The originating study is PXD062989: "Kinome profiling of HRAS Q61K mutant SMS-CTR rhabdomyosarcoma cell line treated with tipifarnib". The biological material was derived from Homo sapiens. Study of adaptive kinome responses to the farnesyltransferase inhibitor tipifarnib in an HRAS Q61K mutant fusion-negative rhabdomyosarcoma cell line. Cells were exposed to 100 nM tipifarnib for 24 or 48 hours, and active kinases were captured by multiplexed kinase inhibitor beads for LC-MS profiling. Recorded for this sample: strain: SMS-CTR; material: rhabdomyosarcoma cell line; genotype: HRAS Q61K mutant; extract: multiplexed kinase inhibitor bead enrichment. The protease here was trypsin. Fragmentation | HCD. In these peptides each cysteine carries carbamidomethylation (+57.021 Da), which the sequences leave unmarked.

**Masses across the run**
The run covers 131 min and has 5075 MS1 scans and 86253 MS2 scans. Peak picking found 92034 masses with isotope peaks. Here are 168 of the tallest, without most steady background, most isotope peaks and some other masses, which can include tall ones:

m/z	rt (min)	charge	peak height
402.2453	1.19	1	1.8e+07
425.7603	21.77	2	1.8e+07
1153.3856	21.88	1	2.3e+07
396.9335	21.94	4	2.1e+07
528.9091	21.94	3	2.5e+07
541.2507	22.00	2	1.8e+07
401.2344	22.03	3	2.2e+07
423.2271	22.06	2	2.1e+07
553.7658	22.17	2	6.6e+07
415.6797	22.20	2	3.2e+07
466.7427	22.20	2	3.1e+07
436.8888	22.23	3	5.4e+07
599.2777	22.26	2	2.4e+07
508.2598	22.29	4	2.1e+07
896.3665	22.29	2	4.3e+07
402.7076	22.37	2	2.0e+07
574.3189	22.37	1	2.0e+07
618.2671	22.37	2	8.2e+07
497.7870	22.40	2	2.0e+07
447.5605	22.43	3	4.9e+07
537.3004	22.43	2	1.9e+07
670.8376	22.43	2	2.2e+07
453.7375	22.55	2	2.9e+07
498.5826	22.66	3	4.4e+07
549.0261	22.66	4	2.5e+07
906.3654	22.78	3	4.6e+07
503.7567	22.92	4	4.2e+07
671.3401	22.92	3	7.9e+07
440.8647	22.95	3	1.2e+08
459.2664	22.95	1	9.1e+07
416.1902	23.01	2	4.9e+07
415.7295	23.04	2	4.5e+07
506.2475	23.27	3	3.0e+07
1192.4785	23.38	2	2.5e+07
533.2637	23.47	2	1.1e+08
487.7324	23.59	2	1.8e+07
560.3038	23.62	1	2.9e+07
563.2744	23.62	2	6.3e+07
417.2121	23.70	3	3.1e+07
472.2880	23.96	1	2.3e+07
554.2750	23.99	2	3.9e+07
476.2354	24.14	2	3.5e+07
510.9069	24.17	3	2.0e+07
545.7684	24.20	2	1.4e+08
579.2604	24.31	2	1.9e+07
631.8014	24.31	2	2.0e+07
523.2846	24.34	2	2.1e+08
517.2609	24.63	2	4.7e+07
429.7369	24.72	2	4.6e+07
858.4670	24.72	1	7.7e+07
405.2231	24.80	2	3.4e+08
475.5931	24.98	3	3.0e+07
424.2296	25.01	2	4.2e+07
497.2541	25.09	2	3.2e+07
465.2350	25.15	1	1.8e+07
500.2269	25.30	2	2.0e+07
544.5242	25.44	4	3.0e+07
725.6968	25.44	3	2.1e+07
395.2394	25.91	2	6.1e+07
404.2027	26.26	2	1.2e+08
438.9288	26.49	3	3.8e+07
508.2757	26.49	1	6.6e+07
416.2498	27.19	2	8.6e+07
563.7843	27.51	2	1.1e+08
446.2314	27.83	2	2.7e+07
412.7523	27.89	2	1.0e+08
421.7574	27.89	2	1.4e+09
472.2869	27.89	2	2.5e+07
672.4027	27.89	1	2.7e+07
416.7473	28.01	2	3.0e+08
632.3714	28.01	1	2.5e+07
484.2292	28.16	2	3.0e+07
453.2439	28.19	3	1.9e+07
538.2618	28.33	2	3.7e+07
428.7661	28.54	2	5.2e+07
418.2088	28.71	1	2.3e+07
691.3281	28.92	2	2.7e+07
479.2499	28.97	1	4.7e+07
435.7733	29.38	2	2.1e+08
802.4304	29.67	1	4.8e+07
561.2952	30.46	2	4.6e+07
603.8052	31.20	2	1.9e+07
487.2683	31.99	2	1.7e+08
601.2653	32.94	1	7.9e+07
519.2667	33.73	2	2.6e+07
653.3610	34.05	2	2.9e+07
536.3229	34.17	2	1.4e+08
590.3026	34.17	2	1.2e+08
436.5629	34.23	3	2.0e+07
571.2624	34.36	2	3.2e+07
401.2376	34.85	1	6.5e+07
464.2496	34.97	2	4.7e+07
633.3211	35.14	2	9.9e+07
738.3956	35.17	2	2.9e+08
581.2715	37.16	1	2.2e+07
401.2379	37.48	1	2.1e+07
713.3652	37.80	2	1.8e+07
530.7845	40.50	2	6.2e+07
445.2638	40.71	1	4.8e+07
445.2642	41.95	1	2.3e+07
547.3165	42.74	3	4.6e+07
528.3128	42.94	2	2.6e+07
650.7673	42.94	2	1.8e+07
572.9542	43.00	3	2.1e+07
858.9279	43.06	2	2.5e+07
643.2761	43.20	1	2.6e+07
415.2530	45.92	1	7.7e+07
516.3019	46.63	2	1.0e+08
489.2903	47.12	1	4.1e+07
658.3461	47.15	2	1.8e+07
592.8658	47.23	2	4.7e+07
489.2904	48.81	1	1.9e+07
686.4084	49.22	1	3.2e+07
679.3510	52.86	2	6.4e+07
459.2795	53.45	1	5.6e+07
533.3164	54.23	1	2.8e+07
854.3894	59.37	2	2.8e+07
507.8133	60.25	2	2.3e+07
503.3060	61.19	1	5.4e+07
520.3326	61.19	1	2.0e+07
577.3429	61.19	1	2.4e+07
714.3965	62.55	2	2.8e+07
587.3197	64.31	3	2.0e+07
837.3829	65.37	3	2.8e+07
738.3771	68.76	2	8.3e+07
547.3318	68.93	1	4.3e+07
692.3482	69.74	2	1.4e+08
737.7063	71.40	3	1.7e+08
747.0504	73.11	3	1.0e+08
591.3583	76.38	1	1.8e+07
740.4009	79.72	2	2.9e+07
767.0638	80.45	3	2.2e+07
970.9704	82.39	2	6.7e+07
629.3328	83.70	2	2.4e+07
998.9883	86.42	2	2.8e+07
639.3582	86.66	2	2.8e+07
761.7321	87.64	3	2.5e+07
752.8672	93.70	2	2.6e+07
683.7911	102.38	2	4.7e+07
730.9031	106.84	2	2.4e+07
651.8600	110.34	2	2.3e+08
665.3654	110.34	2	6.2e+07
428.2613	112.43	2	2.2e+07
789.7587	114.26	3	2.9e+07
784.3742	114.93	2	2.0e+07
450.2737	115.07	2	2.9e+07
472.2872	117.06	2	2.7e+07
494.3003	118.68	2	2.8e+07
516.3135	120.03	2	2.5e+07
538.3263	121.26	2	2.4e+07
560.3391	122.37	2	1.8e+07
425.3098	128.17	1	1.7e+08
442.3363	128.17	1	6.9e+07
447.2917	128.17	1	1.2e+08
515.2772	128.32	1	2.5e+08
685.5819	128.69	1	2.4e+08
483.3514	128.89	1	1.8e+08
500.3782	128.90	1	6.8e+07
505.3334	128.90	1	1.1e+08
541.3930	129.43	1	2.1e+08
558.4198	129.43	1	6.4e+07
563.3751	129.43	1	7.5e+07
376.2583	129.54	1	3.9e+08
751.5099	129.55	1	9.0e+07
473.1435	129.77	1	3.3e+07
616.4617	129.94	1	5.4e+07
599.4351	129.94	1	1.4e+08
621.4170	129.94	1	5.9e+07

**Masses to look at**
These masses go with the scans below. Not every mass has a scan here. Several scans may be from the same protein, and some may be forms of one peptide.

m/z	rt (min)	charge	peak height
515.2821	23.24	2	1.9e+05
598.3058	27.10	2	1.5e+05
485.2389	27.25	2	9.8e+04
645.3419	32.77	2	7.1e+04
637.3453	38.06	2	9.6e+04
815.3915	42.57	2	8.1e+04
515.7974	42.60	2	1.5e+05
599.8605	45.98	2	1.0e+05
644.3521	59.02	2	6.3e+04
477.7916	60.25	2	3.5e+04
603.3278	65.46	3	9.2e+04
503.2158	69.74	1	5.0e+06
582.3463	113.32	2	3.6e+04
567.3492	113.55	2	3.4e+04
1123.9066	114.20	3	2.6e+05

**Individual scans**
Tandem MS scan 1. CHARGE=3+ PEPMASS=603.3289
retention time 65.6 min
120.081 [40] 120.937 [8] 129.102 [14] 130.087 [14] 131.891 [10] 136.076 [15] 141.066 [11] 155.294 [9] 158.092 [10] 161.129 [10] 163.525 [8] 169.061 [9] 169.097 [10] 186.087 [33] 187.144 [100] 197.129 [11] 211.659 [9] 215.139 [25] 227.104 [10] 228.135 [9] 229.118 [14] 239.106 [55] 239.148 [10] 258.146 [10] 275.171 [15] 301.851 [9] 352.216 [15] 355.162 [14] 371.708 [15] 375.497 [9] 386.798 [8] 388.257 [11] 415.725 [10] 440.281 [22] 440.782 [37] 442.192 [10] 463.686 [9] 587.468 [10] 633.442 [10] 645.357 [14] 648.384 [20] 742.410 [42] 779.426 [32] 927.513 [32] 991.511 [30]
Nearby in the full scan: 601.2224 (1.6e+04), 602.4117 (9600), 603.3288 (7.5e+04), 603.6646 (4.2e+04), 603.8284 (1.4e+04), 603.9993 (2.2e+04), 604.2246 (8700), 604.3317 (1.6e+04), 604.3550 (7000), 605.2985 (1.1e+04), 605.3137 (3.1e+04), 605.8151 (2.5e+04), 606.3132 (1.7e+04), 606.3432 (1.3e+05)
Best candidate: ANIVHLMLSSPEQIQK
Match probability: 90%
Protein: Exportin-2 (CSE1L, P55060)
Fragment assignments:
120.081 [40][?] 120.937 [8][?] 129.102 [14][y1-H2O] 130.087 [14][y1-NH3] 131.891 [10][?] 136.076 [15][?] 141.066 [11][?] 155.294 [9][?] 158.092 [10][a2] 161.129 [10][?] 163.525 [8][?] 169.061 [9][b2-NH3] 169.097 [10][?] 186.087 [33][b2] 187.144 [100][?] 197.129 [11][?] 211.659 [9][?] 215.139 [25][?] 227.104 [10][?] 228.135 [9][?] 229.118 [14][?] 239.106 [55][?] 239.148 [10][?] 258.146 [10][y2-NH3] 275.171 [15][y2] 301.851 [9][?] 352.216 [15][?] 355.162 [14][int(PEQ)] 371.708 [15][y6(2+)] 375.497 [9][?] 386.798 [8][?] 388.257 [11][y3] 415.725 [10][?] 440.281 [22][?] 440.782 [37][?] 442.192 [10][int(SPEQ)] 463.686 [9][?] 587.468 [10][?] 633.442 [10][?] 645.357 [14][y5] 648.384 [20][b6] 742.410 [42][y6] 779.426 [32][b7] 927.513 [32][?] 991.511 [30][?]

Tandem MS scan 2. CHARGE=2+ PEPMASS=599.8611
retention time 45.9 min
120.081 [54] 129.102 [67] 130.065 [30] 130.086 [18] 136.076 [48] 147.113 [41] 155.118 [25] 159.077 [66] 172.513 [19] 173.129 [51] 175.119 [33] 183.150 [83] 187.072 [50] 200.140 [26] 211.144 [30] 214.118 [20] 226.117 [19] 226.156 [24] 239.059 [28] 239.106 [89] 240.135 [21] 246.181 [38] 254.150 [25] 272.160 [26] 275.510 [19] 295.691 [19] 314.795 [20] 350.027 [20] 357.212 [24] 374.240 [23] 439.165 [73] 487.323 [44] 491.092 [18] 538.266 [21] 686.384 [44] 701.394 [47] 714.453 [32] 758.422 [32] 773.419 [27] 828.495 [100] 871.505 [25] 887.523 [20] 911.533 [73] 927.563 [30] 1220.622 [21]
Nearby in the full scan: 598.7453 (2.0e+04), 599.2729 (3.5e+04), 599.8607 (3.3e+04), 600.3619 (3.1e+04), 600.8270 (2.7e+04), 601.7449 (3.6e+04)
Best candidate: LGTVNNIIQVK
Match probability: 99%
Protein: 5'-AMP-activated protein kinase subunit beta-1 (PRKAB1, Q9Y478)
Fragment assignments:
120.081 [54][?] 129.102 [67][y1-H2O] 130.065 [30][?] 130.086 [18][y1-NH3] 136.076 [48][?] 147.113 [41][y1] 155.118 [25][?] 159.077 [66][?] 172.513 [19][?] 173.129 [51][?] 175.119 [33][?] 183.150 [83][?] 187.072 [50][?] 200.140 [26][?] 211.144 [30][?] 214.118 [20][?] 226.117 [19][?] 226.156 [24][?] 239.059 [28][?] 239.106 [89][?] 240.135 [21][?] 246.181 [38][y2] 254.150 [25][b3-H2O] 272.160 [26][b3] 275.510 [19][?] 295.691 [19][?] 314.795 [20][?] 350.027 [20][?] 357.212 [24][y3-NH3] 374.240 [23][y3] 439.165 [73][?] 487.323 [44][y4] 491.092 [18][?] 538.266 [21][?] 686.384 [44][?] 701.394 [47][?] 714.453 [32][y6] 758.422 [32][?] 773.419 [27][?] 828.495 [100][y7] 871.505 [25][?] 887.523 [20][?] 911.533 [73][?] 927.563 [30][y8] 1220.622 [21][?]

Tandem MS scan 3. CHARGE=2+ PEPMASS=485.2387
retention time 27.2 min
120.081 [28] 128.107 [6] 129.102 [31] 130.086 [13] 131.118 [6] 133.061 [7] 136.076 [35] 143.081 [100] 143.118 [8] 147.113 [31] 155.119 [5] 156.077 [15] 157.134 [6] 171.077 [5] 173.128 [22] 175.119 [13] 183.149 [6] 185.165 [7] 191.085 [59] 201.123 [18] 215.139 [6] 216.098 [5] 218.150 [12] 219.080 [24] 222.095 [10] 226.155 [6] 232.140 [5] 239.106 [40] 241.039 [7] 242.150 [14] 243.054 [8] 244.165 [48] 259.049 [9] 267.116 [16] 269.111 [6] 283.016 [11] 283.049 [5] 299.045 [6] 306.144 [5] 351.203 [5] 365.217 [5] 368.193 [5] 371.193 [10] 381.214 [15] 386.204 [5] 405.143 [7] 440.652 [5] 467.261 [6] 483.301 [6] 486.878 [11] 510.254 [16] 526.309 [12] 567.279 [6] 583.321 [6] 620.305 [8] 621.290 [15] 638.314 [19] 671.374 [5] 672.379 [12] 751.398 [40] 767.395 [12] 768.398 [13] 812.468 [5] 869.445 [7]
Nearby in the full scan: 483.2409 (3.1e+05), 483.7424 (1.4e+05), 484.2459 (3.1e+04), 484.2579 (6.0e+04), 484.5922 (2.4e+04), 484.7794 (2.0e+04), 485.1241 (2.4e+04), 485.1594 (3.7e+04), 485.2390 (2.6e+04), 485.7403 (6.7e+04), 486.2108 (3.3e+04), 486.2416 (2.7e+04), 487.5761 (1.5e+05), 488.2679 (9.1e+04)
Best candidate: SMLQEYAK
Match probability: 99%
Protein: Exportin-2 (CSE1L, P55060)
Fragment assignments:
120.081 [28][?] 128.107 [6][?] 129.102 [31][y1-H2O] 130.086 [13][y1-NH3] 131.118 [6][?] 133.061 [7][?] 136.076 [35][imm(Y)] 143.081 [100][?] 143.118 [8][?] 147.113 [31][y1] 155.119 [5][?] 156.077 [15][?] 157.134 [6][?] 171.077 [5][?] 173.128 [22][?] 175.119 [13][?] 183.149 [6][?] 185.165 [7][?] 191.085 [59][a2] 201.123 [18][y2-NH3] 215.139 [6][?] 216.098 [5][?] 218.150 [12][y2] 219.080 [24][b2] 222.095 [10][?] 226.155 [6][?] 232.140 [5][?] 239.106 [40][?] 241.039 [7][?] 242.150 [14][?] 243.054 [8][?] 244.165 [48][?] 259.049 [9][?] 267.116 [16][?] 269.111 [6][?] 283.016 [11][?] 283.049 [5][?] 299.045 [6][?] 306.144 [5][?] 351.203 [5][?] 365.217 [5][?] 368.193 [5][?] 371.193 [10][int(LQE)] 381.214 [15][y3] 386.204 [5][?] 405.143 [7][?] 440.652 [5][?] 467.261 [6][?] 483.301 [6][?] 486.878 [11][?] 510.254 [16][y4] 526.309 [12][?] 567.279 [6][?] 583.321 [6][?] 620.305 [8][y5-H2O] 621.290 [15][y5-NH3] 638.314 [19][y5] 671.374 [5][?] 672.379 [12][?] 751.398 [40][y6] 767.395 [12][?] 768.398 [13][?] 812.468 [5][?] 869.445 [7][?]

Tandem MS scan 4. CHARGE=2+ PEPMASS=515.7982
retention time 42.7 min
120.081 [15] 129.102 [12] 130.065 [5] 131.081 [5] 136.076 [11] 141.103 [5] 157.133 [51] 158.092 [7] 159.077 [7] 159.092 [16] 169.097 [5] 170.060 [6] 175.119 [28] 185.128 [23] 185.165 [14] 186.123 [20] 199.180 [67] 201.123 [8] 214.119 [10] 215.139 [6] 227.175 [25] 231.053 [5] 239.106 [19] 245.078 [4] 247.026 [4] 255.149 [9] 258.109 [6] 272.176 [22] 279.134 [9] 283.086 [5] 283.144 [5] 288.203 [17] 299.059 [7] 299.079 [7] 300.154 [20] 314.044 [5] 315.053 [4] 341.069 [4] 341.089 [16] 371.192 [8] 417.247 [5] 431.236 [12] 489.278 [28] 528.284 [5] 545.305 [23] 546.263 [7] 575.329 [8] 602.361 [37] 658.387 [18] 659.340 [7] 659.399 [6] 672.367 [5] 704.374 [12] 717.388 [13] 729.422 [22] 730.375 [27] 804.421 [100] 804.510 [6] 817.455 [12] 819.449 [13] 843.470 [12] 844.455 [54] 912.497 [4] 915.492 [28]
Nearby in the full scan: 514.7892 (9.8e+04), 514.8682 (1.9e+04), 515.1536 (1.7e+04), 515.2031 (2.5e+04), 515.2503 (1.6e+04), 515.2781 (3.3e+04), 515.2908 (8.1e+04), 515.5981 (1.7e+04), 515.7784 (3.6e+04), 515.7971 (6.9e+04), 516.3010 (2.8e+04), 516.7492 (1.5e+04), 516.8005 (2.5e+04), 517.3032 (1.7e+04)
Best candidate: LLSDIGSGIR
Match probability: 99%
Protein: Inhibitor of nuclear factor kappa-B kinase subunit alpha (CHUK, O15111)
Fragment assignments:
120.081 [15][?] 129.102 [12][?] 130.065 [5][?] 131.081 [5][?] 136.076 [11][?] 141.103 [5][?] 157.133 [51][?] 158.092 [7][y1-NH3] 159.077 [7][?] 159.092 [16][?] 169.097 [5][?] 170.060 [6][?] 175.119 [28][y1] 185.128 [23][?] 185.165 [14][?] 186.123 [20][?] 199.180 [67][a2] 201.123 [8][?] 214.119 [10][?] 215.139 [6][?] 227.175 [25][b2] 231.053 [5][?] 239.106 [19][?] 245.078 [4][?] 247.026 [4][?] 255.149 [9][?] 258.109 [6][?] 272.176 [22][?] 279.134 [9][?] 283.086 [5][?] 283.144 [5][?] 288.203 [17][y2] 299.059 [7][?] 299.079 [7][?] 300.154 [20][?] 314.044 [5][?] 315.053 [4][?] 341.069 [4][?] 341.089 [16][?] 371.192 [8][?] 417.247 [5][?] 431.236 [12][?] 489.278 [28][y5] 528.284 [5][?] 545.305 [23][?] 546.263 [7][?] 575.329 [8][?] 602.361 [37][y6] 658.387 [18][?] 659.340 [7][?] 659.399 [6][?] 672.367 [5][?] 704.374 [12][?] 717.388 [13][y7] 729.422 [22][?] 730.375 [27][?] 804.421 [100][y8] 804.510 [6][?] 817.455 [12][?] 819.449 [13][?] 843.470 [12][?] 844.455 [54][?] 912.497 [4][?] 915.492 [28][?]

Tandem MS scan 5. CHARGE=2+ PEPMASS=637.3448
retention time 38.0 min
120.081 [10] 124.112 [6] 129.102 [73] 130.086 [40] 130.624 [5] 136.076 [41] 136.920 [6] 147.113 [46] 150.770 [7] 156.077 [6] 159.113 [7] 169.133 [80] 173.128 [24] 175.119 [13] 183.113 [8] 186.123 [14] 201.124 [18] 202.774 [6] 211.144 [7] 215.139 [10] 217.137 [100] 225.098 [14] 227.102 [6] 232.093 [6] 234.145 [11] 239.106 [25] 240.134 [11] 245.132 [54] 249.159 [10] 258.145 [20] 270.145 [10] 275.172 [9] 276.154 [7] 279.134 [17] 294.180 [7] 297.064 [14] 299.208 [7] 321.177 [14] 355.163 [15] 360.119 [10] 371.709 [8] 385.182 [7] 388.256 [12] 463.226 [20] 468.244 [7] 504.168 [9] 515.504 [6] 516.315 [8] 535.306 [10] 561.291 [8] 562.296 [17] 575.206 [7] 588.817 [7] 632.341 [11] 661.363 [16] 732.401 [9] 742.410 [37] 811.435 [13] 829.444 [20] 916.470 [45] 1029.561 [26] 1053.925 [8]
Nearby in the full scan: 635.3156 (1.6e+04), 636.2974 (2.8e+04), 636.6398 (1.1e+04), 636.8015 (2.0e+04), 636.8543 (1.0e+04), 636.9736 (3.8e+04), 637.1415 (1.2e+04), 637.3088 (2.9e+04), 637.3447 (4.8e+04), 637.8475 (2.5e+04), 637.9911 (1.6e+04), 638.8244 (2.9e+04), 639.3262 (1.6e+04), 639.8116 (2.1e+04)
Against scan 1, the neutral mass is about 534.29 Da lighter. Recurring here: that scan's y2, y3, y6 and y6(2+). Shifted by that mass: that scan's b7 to 245.132 (b2 here).
Best candidate: LMLSSPEQIQK
Match probability: 99%
Protein: Exportin-2 (CSE1L, P55060)
Fragment assignments:
120.081 [10][?] 124.112 [6][?] 129.102 [73][y1-H2O] 130.086 [40][y1-NH3] 130.624 [5][?] 136.076 [41][?] 136.920 [6][?] 147.113 [46][y1] 150.770 [7][?] 156.077 [6][?] 159.113 [7][?] 169.133 [80][?] 173.128 [24][?] 175.119 [13][?] 183.113 [8][?] 186.123 [14][?] 201.124 [18][?] 202.774 [6][?] 211.144 [7][?] 215.139 [10][?] 217.137 [100][a2] 225.098 [14][?] 227.102 [6][?] 232.093 [6][?] 234.145 [11][?] 239.106 [25][?] 240.134 [11][?] 245.132 [54][b2] 249.159 [10][?] 258.145 [20][y2-NH3] 270.145 [10][?] 275.172 [9][y2] 276.154 [7][?] 279.134 [17][?] 294.180 [7][?] 297.064 [14][?] 299.208 [7][?] 321.177 [14][?] 355.163 [15][int(PEQ)] 360.119 [10][?] 371.709 [8][y6(2+)] 385.182 [7][?] 388.256 [12][y3] 463.226 [20][?] 468.244 [7][int(PEQI)] 504.168 [9][?] 515.504 [6][?] 516.315 [8][y4] 535.306 [10][?] 561.291 [8][?] 562.296 [17][?] 575.206 [7][?] 588.817 [7][?] 632.341 [11][?] 661.363 [16][?] 732.401 [9][?] 742.410 [37][y6] 811.435 [13][y7-H2O] 829.444 [20][y7] 916.470 [45][y8] 1029.561 [26][y9] 1053.925 [8][?]

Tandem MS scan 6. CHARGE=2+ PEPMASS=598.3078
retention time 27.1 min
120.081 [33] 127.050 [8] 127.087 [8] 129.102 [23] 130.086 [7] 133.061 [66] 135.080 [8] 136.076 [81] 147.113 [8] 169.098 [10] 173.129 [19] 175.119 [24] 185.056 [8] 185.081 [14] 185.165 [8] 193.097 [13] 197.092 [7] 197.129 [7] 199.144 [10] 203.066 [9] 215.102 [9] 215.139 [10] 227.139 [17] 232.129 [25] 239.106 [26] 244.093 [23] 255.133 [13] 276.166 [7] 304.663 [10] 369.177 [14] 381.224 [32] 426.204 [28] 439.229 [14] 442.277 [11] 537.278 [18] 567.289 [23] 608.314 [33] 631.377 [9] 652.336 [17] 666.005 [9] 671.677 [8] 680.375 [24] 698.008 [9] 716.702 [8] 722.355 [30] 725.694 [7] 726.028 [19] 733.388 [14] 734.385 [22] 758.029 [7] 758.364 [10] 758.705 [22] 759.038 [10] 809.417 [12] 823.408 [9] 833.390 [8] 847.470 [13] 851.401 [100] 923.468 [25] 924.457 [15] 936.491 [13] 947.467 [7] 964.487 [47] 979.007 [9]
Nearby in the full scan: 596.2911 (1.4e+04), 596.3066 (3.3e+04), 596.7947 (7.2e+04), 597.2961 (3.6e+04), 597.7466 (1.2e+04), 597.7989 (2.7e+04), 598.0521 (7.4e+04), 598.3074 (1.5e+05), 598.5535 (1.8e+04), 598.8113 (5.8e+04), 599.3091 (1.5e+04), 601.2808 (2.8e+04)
Best candidate: HGITQANELVN
Match probability: 99%
Protein: Exportin-2 (CSE1L, P55060)
Fragment assignments:
120.081 [33][?] 127.050 [8][?] 127.087 [8][?] 129.102 [23][?] 130.086 [7][?] 133.061 [66][y1] 135.080 [8][?] 136.076 [81][?] 147.113 [8][?] 169.098 [10][?] 173.129 [19][?] 175.119 [24][?] 185.056 [8][?] 185.081 [14][?] 185.165 [8][?] 193.097 [13][?] 197.092 [7][?] 197.129 [7][?] 199.144 [10][?] 203.066 [9][?] 215.102 [9][y2-NH3] 215.139 [10][?] 227.139 [17][?] 232.129 [25][y2] 239.106 [26][?] 244.093 [23][?] 255.133 [13][?] 276.166 [7][?] 304.663 [10][b6(2+)] 369.177 [14][?] 381.224 [32][?] 426.204 [28][b8(2+)] 439.229 [14][?] 442.277 [11][?] 537.278 [18][b5] 567.289 [23][?] 608.314 [33][b6] 631.377 [9][?] 652.336 [17][?] 666.005 [9][?] 671.677 [8][?] 680.375 [24][?] 698.008 [9][?] 716.702 [8][?] 722.355 [30][b7] 725.694 [7][?] 726.028 [19][?] 733.388 [14][?] 734.385 [22][?] 758.029 [7][?] 758.364 [10][?] 758.705 [22][?] 759.038 [10][?] 809.417 [12][?] 823.408 [9][a8] 833.390 [8][b8-H2O] 847.470 [13][?] 851.401 [100][b8] 923.468 [25][?] 924.457 [15][?] 936.491 [13][a9] 947.467 [7][b9-NH3] 964.487 [47][b9] 979.007 [9][?]

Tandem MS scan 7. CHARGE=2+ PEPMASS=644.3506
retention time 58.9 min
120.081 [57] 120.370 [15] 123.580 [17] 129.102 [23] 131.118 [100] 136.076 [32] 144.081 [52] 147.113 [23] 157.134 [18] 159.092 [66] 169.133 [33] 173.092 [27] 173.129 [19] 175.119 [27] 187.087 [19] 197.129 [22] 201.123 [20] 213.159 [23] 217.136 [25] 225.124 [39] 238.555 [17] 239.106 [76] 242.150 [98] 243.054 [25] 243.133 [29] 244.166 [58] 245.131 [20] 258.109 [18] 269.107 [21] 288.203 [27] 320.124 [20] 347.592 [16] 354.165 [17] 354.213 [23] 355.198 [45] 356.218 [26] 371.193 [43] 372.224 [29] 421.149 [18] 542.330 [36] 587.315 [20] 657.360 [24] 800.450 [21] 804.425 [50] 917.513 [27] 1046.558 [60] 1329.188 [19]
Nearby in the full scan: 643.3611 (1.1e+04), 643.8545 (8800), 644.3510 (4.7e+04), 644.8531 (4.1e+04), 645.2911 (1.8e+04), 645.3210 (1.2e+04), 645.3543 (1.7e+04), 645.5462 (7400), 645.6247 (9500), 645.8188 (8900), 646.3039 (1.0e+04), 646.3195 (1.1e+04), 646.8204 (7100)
Best candidate: LQEIFDGIQPK
Match probability: 99%
Protein: Exportin-2 (CSE1L, P55060)
Fragment assignments:
120.081 [57][imm(F)] 120.370 [15][?] 123.580 [17][?] 129.102 [23][y1-H2O] 131.118 [100][?] 136.076 [32][?] 144.081 [52][?] 147.113 [23][y1] 157.134 [18][?] 159.092 [66][?] 169.133 [33][?] 173.092 [27][?] 173.129 [19][?] 175.119 [27][?] 187.087 [19][?] 197.129 [22][?] 201.123 [20][?] 213.159 [23][?] 217.136 [25][?] 225.124 [39][b2-NH3] 238.555 [17][?] 239.106 [76][?] 242.150 [98][b2] 243.054 [25][?] 243.133 [29][?] 244.166 [58][y2] 245.131 [20][?] 258.109 [18][?] 269.107 [21][?] 288.203 [27][?] 320.124 [20][int(FDG)] 347.592 [16][?] 354.165 [17][b3-NH3] 354.213 [23][y3-H2O] 355.198 [45][y3-NH3] 356.218 [26][?] 371.193 [43][b3] 372.224 [29][y3] 421.149 [18][?] 542.330 [36][y5] 587.315 [20][?] 657.360 [24][y6] 800.450 [21][?] 804.425 [50][y7] 917.513 [27][y8] 1046.558 [60][y9] 1329.188 [19][?]

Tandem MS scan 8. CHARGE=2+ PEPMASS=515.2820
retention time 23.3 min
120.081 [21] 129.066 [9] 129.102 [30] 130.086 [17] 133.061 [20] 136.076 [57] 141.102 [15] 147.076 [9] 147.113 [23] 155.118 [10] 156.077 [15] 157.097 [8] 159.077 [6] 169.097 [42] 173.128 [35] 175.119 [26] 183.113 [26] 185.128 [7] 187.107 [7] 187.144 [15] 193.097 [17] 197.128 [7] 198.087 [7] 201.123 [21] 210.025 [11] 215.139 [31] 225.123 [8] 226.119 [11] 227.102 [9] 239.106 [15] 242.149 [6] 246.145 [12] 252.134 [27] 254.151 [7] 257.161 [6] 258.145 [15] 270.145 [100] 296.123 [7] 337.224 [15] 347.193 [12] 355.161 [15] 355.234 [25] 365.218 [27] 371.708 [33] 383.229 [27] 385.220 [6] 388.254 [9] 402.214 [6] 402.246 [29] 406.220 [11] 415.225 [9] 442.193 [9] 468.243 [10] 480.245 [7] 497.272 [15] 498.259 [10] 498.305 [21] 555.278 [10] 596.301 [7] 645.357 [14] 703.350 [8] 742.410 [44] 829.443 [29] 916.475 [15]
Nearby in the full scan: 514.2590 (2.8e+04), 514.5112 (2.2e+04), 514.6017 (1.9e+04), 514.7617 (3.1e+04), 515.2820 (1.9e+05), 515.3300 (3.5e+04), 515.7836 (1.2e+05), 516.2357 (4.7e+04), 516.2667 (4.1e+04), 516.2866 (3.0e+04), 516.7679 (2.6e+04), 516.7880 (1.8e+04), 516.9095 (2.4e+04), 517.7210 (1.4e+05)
Against scan 5, the neutral mass is about 244.13 Da lighter. Shared peaks include scan 5's y1, y3, y6, y6(2+), y7 and y8.
Best candidate: LSSPEQIQK
Match probability: 99%
Protein: Exportin-2 (CSE1L, P55060)
Fragment assignments:
120.081 [21][?] 129.066 [9][?] 129.102 [30][y1-H2O] 130.086 [17][y1-NH3] 133.061 [20][?] 136.076 [57][?] 141.102 [15][?] 147.076 [9][?] 147.113 [23][y1] 155.118 [10][?] 156.077 [15][?] 157.097 [8][?] 159.077 [6][?] 169.097 [42][?] 173.128 [35][a2] 175.119 [26][?] 183.113 [26][b2-H2O] 185.128 [7][?] 187.107 [7][?] 187.144 [15][?] 193.097 [17][?] 197.128 [7][?] 198.087 [7][?] 201.123 [21][b2] 210.025 [11][?] 215.139 [31][?] 225.123 [8][?] 226.119 [11][?] 227.102 [9][?] 239.106 [15][?] 242.149 [6][?] 246.145 [12][?] 252.134 [27][?] 254.151 [7][?] 257.161 [6][y2-H2O] 258.145 [15][y2-NH3] 270.145 [100][b3-H2O] 296.123 [7][?] 337.224 [15][?] 347.193 [12][?] 355.161 [15][int(PEQ)] 355.234 [25][?] 365.218 [27][?] 371.708 [33][y6(2+)] 383.229 [27][?] 385.220 [6][?] 388.254 [9][y3] 402.214 [6][?] 402.246 [29][?] 406.220 [11][y7-H2O(2+)] 415.225 [9][y7(2+)] 442.193 [9][int(SPEQ)] 468.243 [10][int(PEQI)] 480.245 [7][?] 497.272 [15][?] 498.259 [10][?] 498.305 [21][y4-H2O] 555.278 [10][?] 596.301 [7][int(PEQIQ)] 645.357 [14][y5] 703.350 [8][?] 742.410 [44][y6] 829.443 [29][y7] 916.475 [15][y8]

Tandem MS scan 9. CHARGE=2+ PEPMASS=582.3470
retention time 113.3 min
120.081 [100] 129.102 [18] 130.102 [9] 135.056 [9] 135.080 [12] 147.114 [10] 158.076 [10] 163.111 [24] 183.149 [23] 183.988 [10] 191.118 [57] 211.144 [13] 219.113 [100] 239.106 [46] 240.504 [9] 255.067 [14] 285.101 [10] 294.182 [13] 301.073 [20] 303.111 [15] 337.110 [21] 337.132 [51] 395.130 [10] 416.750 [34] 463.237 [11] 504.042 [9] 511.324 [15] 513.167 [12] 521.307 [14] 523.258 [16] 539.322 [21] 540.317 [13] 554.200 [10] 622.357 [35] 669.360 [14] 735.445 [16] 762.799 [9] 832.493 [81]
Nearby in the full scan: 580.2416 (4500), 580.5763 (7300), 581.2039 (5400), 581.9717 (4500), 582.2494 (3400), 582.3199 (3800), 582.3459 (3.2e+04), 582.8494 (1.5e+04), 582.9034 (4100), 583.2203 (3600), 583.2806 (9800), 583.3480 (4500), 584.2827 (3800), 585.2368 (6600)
Best candidate: FALPLTNLFK
Match probability: 99%
Protein: Exportin-2 (CSE1L, P55060)
Fragment assignments:
120.081 [100][imm(F)] 129.102 [18][y1-H2O] 130.102 [9][?] 135.056 [9][?] 135.080 [12][?] 147.114 [10][y1] 158.076 [10][?] 163.111 [24][?] 183.149 [23][int(LP-CO)] 183.988 [10][?] 191.118 [57][a2] 211.144 [13][int(LP)] 219.113 [100][b2] 239.106 [46][?] 240.504 [9][?] 255.067 [14][?] 285.101 [10][?] 294.182 [13][y2] 301.073 [20][?] 303.111 [15][?] 337.110 [21][?] 337.132 [51][?] 395.130 [10][?] 416.750 [34][y7(2+)] 463.237 [11][?] 504.042 [9][?] 511.324 [15][?] 513.167 [12][?] 521.307 [14][y4] 523.258 [16][?] 539.322 [21][int(PLTNL)] 540.317 [13][?] 554.200 [10][?] 622.357 [35][y5] 669.360 [14][?] 735.445 [16][y6] 762.799 [9][?] 832.493 [81][y7]

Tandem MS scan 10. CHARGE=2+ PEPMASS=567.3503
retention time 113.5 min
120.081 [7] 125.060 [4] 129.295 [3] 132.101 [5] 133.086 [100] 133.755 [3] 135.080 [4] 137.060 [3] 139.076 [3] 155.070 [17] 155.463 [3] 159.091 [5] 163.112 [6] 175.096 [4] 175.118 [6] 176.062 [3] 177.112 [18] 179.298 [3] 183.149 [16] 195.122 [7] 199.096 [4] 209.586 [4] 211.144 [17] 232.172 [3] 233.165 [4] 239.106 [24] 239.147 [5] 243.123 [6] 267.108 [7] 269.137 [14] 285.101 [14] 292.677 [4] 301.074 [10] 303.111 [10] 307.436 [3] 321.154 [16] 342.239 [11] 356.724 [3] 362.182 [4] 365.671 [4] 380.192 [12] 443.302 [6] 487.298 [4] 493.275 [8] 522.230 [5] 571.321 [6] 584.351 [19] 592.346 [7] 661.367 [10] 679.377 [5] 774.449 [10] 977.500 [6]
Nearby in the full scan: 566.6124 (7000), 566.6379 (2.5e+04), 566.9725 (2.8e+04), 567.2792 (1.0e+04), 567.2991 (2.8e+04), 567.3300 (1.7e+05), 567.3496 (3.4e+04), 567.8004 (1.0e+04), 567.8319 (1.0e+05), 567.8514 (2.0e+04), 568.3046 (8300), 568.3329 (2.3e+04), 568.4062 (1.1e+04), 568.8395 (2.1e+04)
Best candidate: EHLLVSIPLL
Match probability: 99%
Protein: Exportin-2 (CSE1L, P55060)
Fragment assignments:
120.081 [7][?] 125.060 [4][?] 129.295 [3][?] 132.101 [5][y1] 133.086 [100][?] 133.755 [3][?] 135.080 [4][?] 137.060 [3][?] 139.076 [3][?] 155.070 [17][?] 155.463 [3][?] 159.091 [5][?] 163.112 [6][?] 175.096 [4][?] 175.118 [6][?] 176.062 [3][?] 177.112 [18][?] 179.298 [3][?] 183.149 [16][?] 195.122 [7][?] 199.096 [4][?] 209.586 [4][?] 211.144 [17][?] 232.172 [3][?] 233.165 [4][?] 239.106 [24][?] 239.147 [5][?] 243.123 [6][?] 267.108 [7][b2] 269.137 [14][?] 285.101 [14][?] 292.677 [4][?] 301.074 [10][?] 303.111 [10][?] 307.436 [3][?] 321.154 [16][?] 342.239 [11][y3] 356.724 [3][?] 362.182 [4][b3-H2O] 365.671 [4][?] 380.192 [12][b3] 443.302 [6][?] 487.298 [4][?] 493.275 [8][b4] 522.230 [5][?] 571.321 [6][?] 584.351 [19][?] 592.346 [7][b5] 661.367 [10][b6-H2O] 679.377 [5][b6] 774.449 [10][b7-H2O] 977.500 [6][?]

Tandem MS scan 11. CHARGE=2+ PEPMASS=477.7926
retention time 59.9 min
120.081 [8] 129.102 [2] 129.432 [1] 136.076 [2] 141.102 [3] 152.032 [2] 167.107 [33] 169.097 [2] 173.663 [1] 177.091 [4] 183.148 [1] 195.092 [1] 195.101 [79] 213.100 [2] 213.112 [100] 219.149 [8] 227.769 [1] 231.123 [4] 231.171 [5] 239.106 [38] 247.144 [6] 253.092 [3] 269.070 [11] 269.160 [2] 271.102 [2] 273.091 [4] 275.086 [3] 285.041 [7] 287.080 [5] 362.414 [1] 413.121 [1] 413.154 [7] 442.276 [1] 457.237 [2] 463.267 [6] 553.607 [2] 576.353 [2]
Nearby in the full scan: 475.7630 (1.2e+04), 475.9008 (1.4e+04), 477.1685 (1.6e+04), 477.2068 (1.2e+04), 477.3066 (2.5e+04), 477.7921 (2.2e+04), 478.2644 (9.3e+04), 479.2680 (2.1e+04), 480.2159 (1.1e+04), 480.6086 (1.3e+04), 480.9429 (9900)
Best candidate: APPILPPHL
Match probability: 75%
Next best: something else, probability 25%
Protein: 5'-AMP-activated protein kinase subunit beta-1 (PRKAB1, Q9Y478), if the peptide is right
Fragment assignments:
120.081 [8][?] 129.102 [2][?] 129.432 [1][?] 136.076 [2][?] 141.102 [3][a2] 152.032 [2][?] 167.107 [33][?] 169.097 [2][b2] 173.663 [1][?] 177.091 [4][?] 183.148 [1][?] 195.092 [1][?] 195.101 [79][?] 213.100 [2][?] 213.112 [100][?] 219.149 [8][?] 227.769 [1][?] 231.123 [4][?] 231.171 [5][?] 239.106 [38][?] 247.144 [6][?] 253.092 [3][?] 269.070 [11][?] 269.160 [2][y2] 271.102 [2][?] 273.091 [4][?] 275.086 [3][?] 285.041 [7][?] 287.080 [5][?] 362.414 [1][?] 413.121 [1][?] 413.154 [7][?] 442.276 [1][y8(2+)] 457.237 [2][?] 463.267 [6][y4] 553.607 [2][?] 576.353 [2][y5]

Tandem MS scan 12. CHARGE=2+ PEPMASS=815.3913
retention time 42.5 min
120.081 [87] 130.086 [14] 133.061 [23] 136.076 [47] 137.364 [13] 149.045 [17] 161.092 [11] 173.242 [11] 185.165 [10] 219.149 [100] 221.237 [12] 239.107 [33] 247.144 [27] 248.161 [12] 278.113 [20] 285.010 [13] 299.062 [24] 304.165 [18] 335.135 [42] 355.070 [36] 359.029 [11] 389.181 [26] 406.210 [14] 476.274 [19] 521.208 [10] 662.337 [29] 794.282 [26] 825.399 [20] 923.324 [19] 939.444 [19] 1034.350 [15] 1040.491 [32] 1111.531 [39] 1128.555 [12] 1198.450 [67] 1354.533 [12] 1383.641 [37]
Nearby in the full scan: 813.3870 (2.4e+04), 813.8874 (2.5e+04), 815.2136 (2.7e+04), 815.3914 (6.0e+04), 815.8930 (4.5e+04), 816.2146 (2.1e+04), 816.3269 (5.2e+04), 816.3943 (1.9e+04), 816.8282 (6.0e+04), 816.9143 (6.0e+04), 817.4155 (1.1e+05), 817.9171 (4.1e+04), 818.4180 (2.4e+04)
Best candidate: FVGSQATNYGEDLTK
Match probability: 99%
Protein: Reticulocalbin-1 (RCN1, Q15293)
Fragment assignments:
120.081 [87][imm(F)] 130.086 [14][y1-NH3] 133.061 [23][?] 136.076 [47][imm(Y)] 137.364 [13][?] 149.045 [17][?] 161.092 [11][?] 173.242 [11][?] 185.165 [10][?] 219.149 [100][a2] 221.237 [12][?] 239.107 [33][?] 247.144 [27][b2] 248.161 [12][y2] 278.113 [20][int(NY)] 285.010 [13][?] 299.062 [24][?] 304.165 [18][b3] 335.135 [42][int(NYG)] 355.070 [36][?] 359.029 [11][?] 389.181 [26][?] 406.210 [14][?] 476.274 [19][y4] 521.208 [10][?] 662.337 [29][y6] 794.282 [26][?] 825.399 [20][y7] 923.324 [19][?] 939.444 [19][y8] 1034.350 [15][?] 1040.491 [32][y9] 1111.531 [39][y10] 1128.555 [12][?] 1198.450 [67][?] 1354.533 [12][?] 1383.641 [37][y13]

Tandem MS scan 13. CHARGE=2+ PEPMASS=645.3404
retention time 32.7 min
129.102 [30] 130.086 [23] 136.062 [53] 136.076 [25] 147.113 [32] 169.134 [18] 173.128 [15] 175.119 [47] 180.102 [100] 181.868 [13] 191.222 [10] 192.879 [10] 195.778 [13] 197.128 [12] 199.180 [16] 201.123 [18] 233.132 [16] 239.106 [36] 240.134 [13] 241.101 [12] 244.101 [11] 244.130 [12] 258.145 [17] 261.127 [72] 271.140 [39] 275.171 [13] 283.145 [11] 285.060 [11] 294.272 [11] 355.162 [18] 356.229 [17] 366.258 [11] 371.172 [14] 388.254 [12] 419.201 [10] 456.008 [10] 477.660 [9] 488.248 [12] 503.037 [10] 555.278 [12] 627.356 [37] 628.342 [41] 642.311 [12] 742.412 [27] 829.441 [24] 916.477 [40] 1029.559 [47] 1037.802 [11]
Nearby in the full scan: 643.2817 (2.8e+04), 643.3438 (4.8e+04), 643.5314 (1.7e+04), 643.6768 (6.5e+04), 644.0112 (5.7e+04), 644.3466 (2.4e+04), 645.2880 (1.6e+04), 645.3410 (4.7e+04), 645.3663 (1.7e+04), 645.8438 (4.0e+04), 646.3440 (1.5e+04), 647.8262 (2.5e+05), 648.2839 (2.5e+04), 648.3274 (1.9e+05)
Compared with scan 5, the neutral mass is about 15.99 Da heavier. Shared peaks include that scan's y1, y2, y3, y6, y7, y8 and y9. Moved by the same mass: that scan's b2 to 261.127.
Best candidate: LM(ox)LSSPEQIQK
Match probability: 99%
Protein: Exportin-2 (CSE1L, P55060)
Fragment assignments:
129.102 [30][y1-H2O] 130.086 [23][y1-NH3] 136.062 [53][?] 136.076 [25][?] 147.113 [32][y1] 169.134 [18][?] 173.128 [15][?] 175.119 [47][?] 180.102 [100][?] 181.868 [13][?] 191.222 [10][?] 192.879 [10][?] 195.778 [13][?] 197.128 [12][b2-CH4SO] 199.180 [16][?] 201.123 [18][?] 233.132 [16][a2] 239.106 [36][?] 240.134 [13][?] 241.101 [12][?] 244.101 [11][?] 244.130 [12][?] 258.145 [17][y2-NH3] 261.127 [72][b2] 271.140 [39][?] 275.171 [13][y2] 283.145 [11][?] 285.060 [11][?] 294.272 [11][?] 355.162 [18][int(PEQ)] 356.229 [17][?] 366.258 [11][?] 371.172 [14][?] 388.254 [12][y3] 419.201 [10][?] 456.008 [10][?] 477.660 [9][?] 488.248 [12][?] 503.037 [10][?] 555.278 [12][?] 627.356 [37][?] 628.342 [41][?] 642.311 [12][?] 742.412 [27][y6] 829.441 [24][y7] 916.477 [40][y8] 1029.559 [47][y9] 1037.802 [11][?]

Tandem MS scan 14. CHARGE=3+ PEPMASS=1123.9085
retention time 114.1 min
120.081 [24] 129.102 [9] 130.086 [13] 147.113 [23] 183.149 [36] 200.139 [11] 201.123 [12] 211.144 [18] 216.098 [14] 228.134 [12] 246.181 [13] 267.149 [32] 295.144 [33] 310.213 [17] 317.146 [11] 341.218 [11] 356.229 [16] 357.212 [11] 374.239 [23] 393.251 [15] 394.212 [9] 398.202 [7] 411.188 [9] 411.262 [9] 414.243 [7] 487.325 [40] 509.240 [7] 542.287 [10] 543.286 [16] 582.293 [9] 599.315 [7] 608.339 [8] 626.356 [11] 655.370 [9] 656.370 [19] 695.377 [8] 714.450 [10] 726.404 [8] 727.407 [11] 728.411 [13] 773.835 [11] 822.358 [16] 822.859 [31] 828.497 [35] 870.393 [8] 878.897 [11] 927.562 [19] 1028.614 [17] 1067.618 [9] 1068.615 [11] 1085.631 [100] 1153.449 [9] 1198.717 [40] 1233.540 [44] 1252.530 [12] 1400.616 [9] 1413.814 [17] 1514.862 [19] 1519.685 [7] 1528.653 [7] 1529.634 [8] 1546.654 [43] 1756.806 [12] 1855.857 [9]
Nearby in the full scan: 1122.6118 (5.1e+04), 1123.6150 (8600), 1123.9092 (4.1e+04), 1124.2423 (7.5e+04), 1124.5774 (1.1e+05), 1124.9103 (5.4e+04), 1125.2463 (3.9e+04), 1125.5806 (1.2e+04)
Relative to scan 2, this peptide measures about 2171.00 Da heavier. Shared peaks include scan 2's y1, y2, y3, y4, y6, y7 and y8.
Best candidate: FFVDGQWTHDPSEPIVTSQLGTVNNIIQVK
Match probability: 99%
Protein: 5'-AMP-activated protein kinase subunit beta-1 (PRKAB1, Q9Y478)
Fragment assignments:
120.081 [24][imm(F)] 129.102 [9][y1-H2O] 130.086 [13][y1-NH3] 147.113 [23][y1] 183.149 [36][int(PI-CO)] 200.139 [11][int(NI-CO)] 201.123 [12][int(VT)] 211.144 [18][int(PI)] 216.098 [14][int(SQ)] 228.134 [12][int(NI)] 246.181 [13][y2] 267.149 [32][a2] 295.144 [33][b2] 310.213 [17][int(PIV)] 317.146 [11][int(TSQ)] 341.218 [11][int(NII)] 356.229 [16][y3-H2O] 357.212 [11][y3-NH3] 374.239 [23][y3] 393.251 [15][?] 394.212 [9][b3] 398.202 [7][?] 411.188 [9][int(PSEP)] 411.262 [9][int(PIVT)] 414.243 [7][?] 487.325 [40][y4] 509.240 [7][b4] 542.287 [10][?] 543.286 [16][?] 582.293 [9][?] 599.315 [7][?] 608.339 [8][?] 626.356 [11][?] 655.370 [9][y12-NH3(2+)] 656.370 [19][?] 695.377 [8][?] 714.450 [10][y6] 726.404 [8][?] 727.407 [11][?] 728.411 [13][?] 773.835 [11][b13(2+)] 822.358 [16][b14(2+)] 822.859 [31][b14(2+) iso1] 828.497 [35][y7] 870.393 [8][b15-NH3(2+)] 878.897 [11][b15(2+)] 927.562 [19][y8] 1028.614 [17][y9] 1067.618 [9][y10-H2O] 1068.615 [11][y10-NH3] 1085.631 [100][y10] 1153.449 [9][?] 1198.717 [40][y11] 1233.540 [44][b10] 1252.530 [12][?] 1400.616 [9][?] 1413.814 [17][y13] 1514.862 [19][y14] 1519.685 [7][?] 1528.653 [7][b13-H2O] 1529.634 [8][b13-NH3] 1546.654 [43][b13] 1756.806 [12][b15] 1855.857 [9][b16]

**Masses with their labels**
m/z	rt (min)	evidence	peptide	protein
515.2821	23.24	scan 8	LSSPEQIQK	CSE1L
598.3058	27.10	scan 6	HGITQANELVN	CSE1L
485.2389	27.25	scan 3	SMLQEYAK	CSE1L
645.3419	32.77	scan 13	LM(ox)LSSPEQIQK	CSE1L
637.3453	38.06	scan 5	LMLSSPEQIQK	CSE1L
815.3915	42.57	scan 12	FVGSQATNYGEDLTK	RCN1
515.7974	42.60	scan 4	LLSDIGSGIR	CHUK
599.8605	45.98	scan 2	LGTVNNIIQVK	PRKAB1
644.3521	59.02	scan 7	LQEIFDGIQPK	CSE1L
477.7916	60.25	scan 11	APPILPPHL (uncertain)	PRKAB1, if the peptide is right
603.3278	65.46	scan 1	ANIVHLMLSSPEQIQK	CSE1L
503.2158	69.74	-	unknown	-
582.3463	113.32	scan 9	FALPLTNLFK	CSE1L
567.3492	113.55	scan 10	EHLLVSIPLL	CSE1L
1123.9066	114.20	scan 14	FFVDGQWTHDPSEPIVTSQLGTVNNIIQVK	PRKAB1

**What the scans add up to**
- Scans 1, 3, 5, 6, 7, 8, 9, 10 and 13: 8 peptides of Exportin-2 (CSE1L, P55060). These scans cover residues 94-109, 180-189, 411-418, 446-456, 498-507 and 806-816 of its 971 residues.
- Scans 2 and 14: 2 peptides of 5'-AMP-activated protein kinase subunit beta-1 (PRKAB1, Q9Y478). These scans cover residues 127-156 of its 270 residues. Scan 11 may belong here too.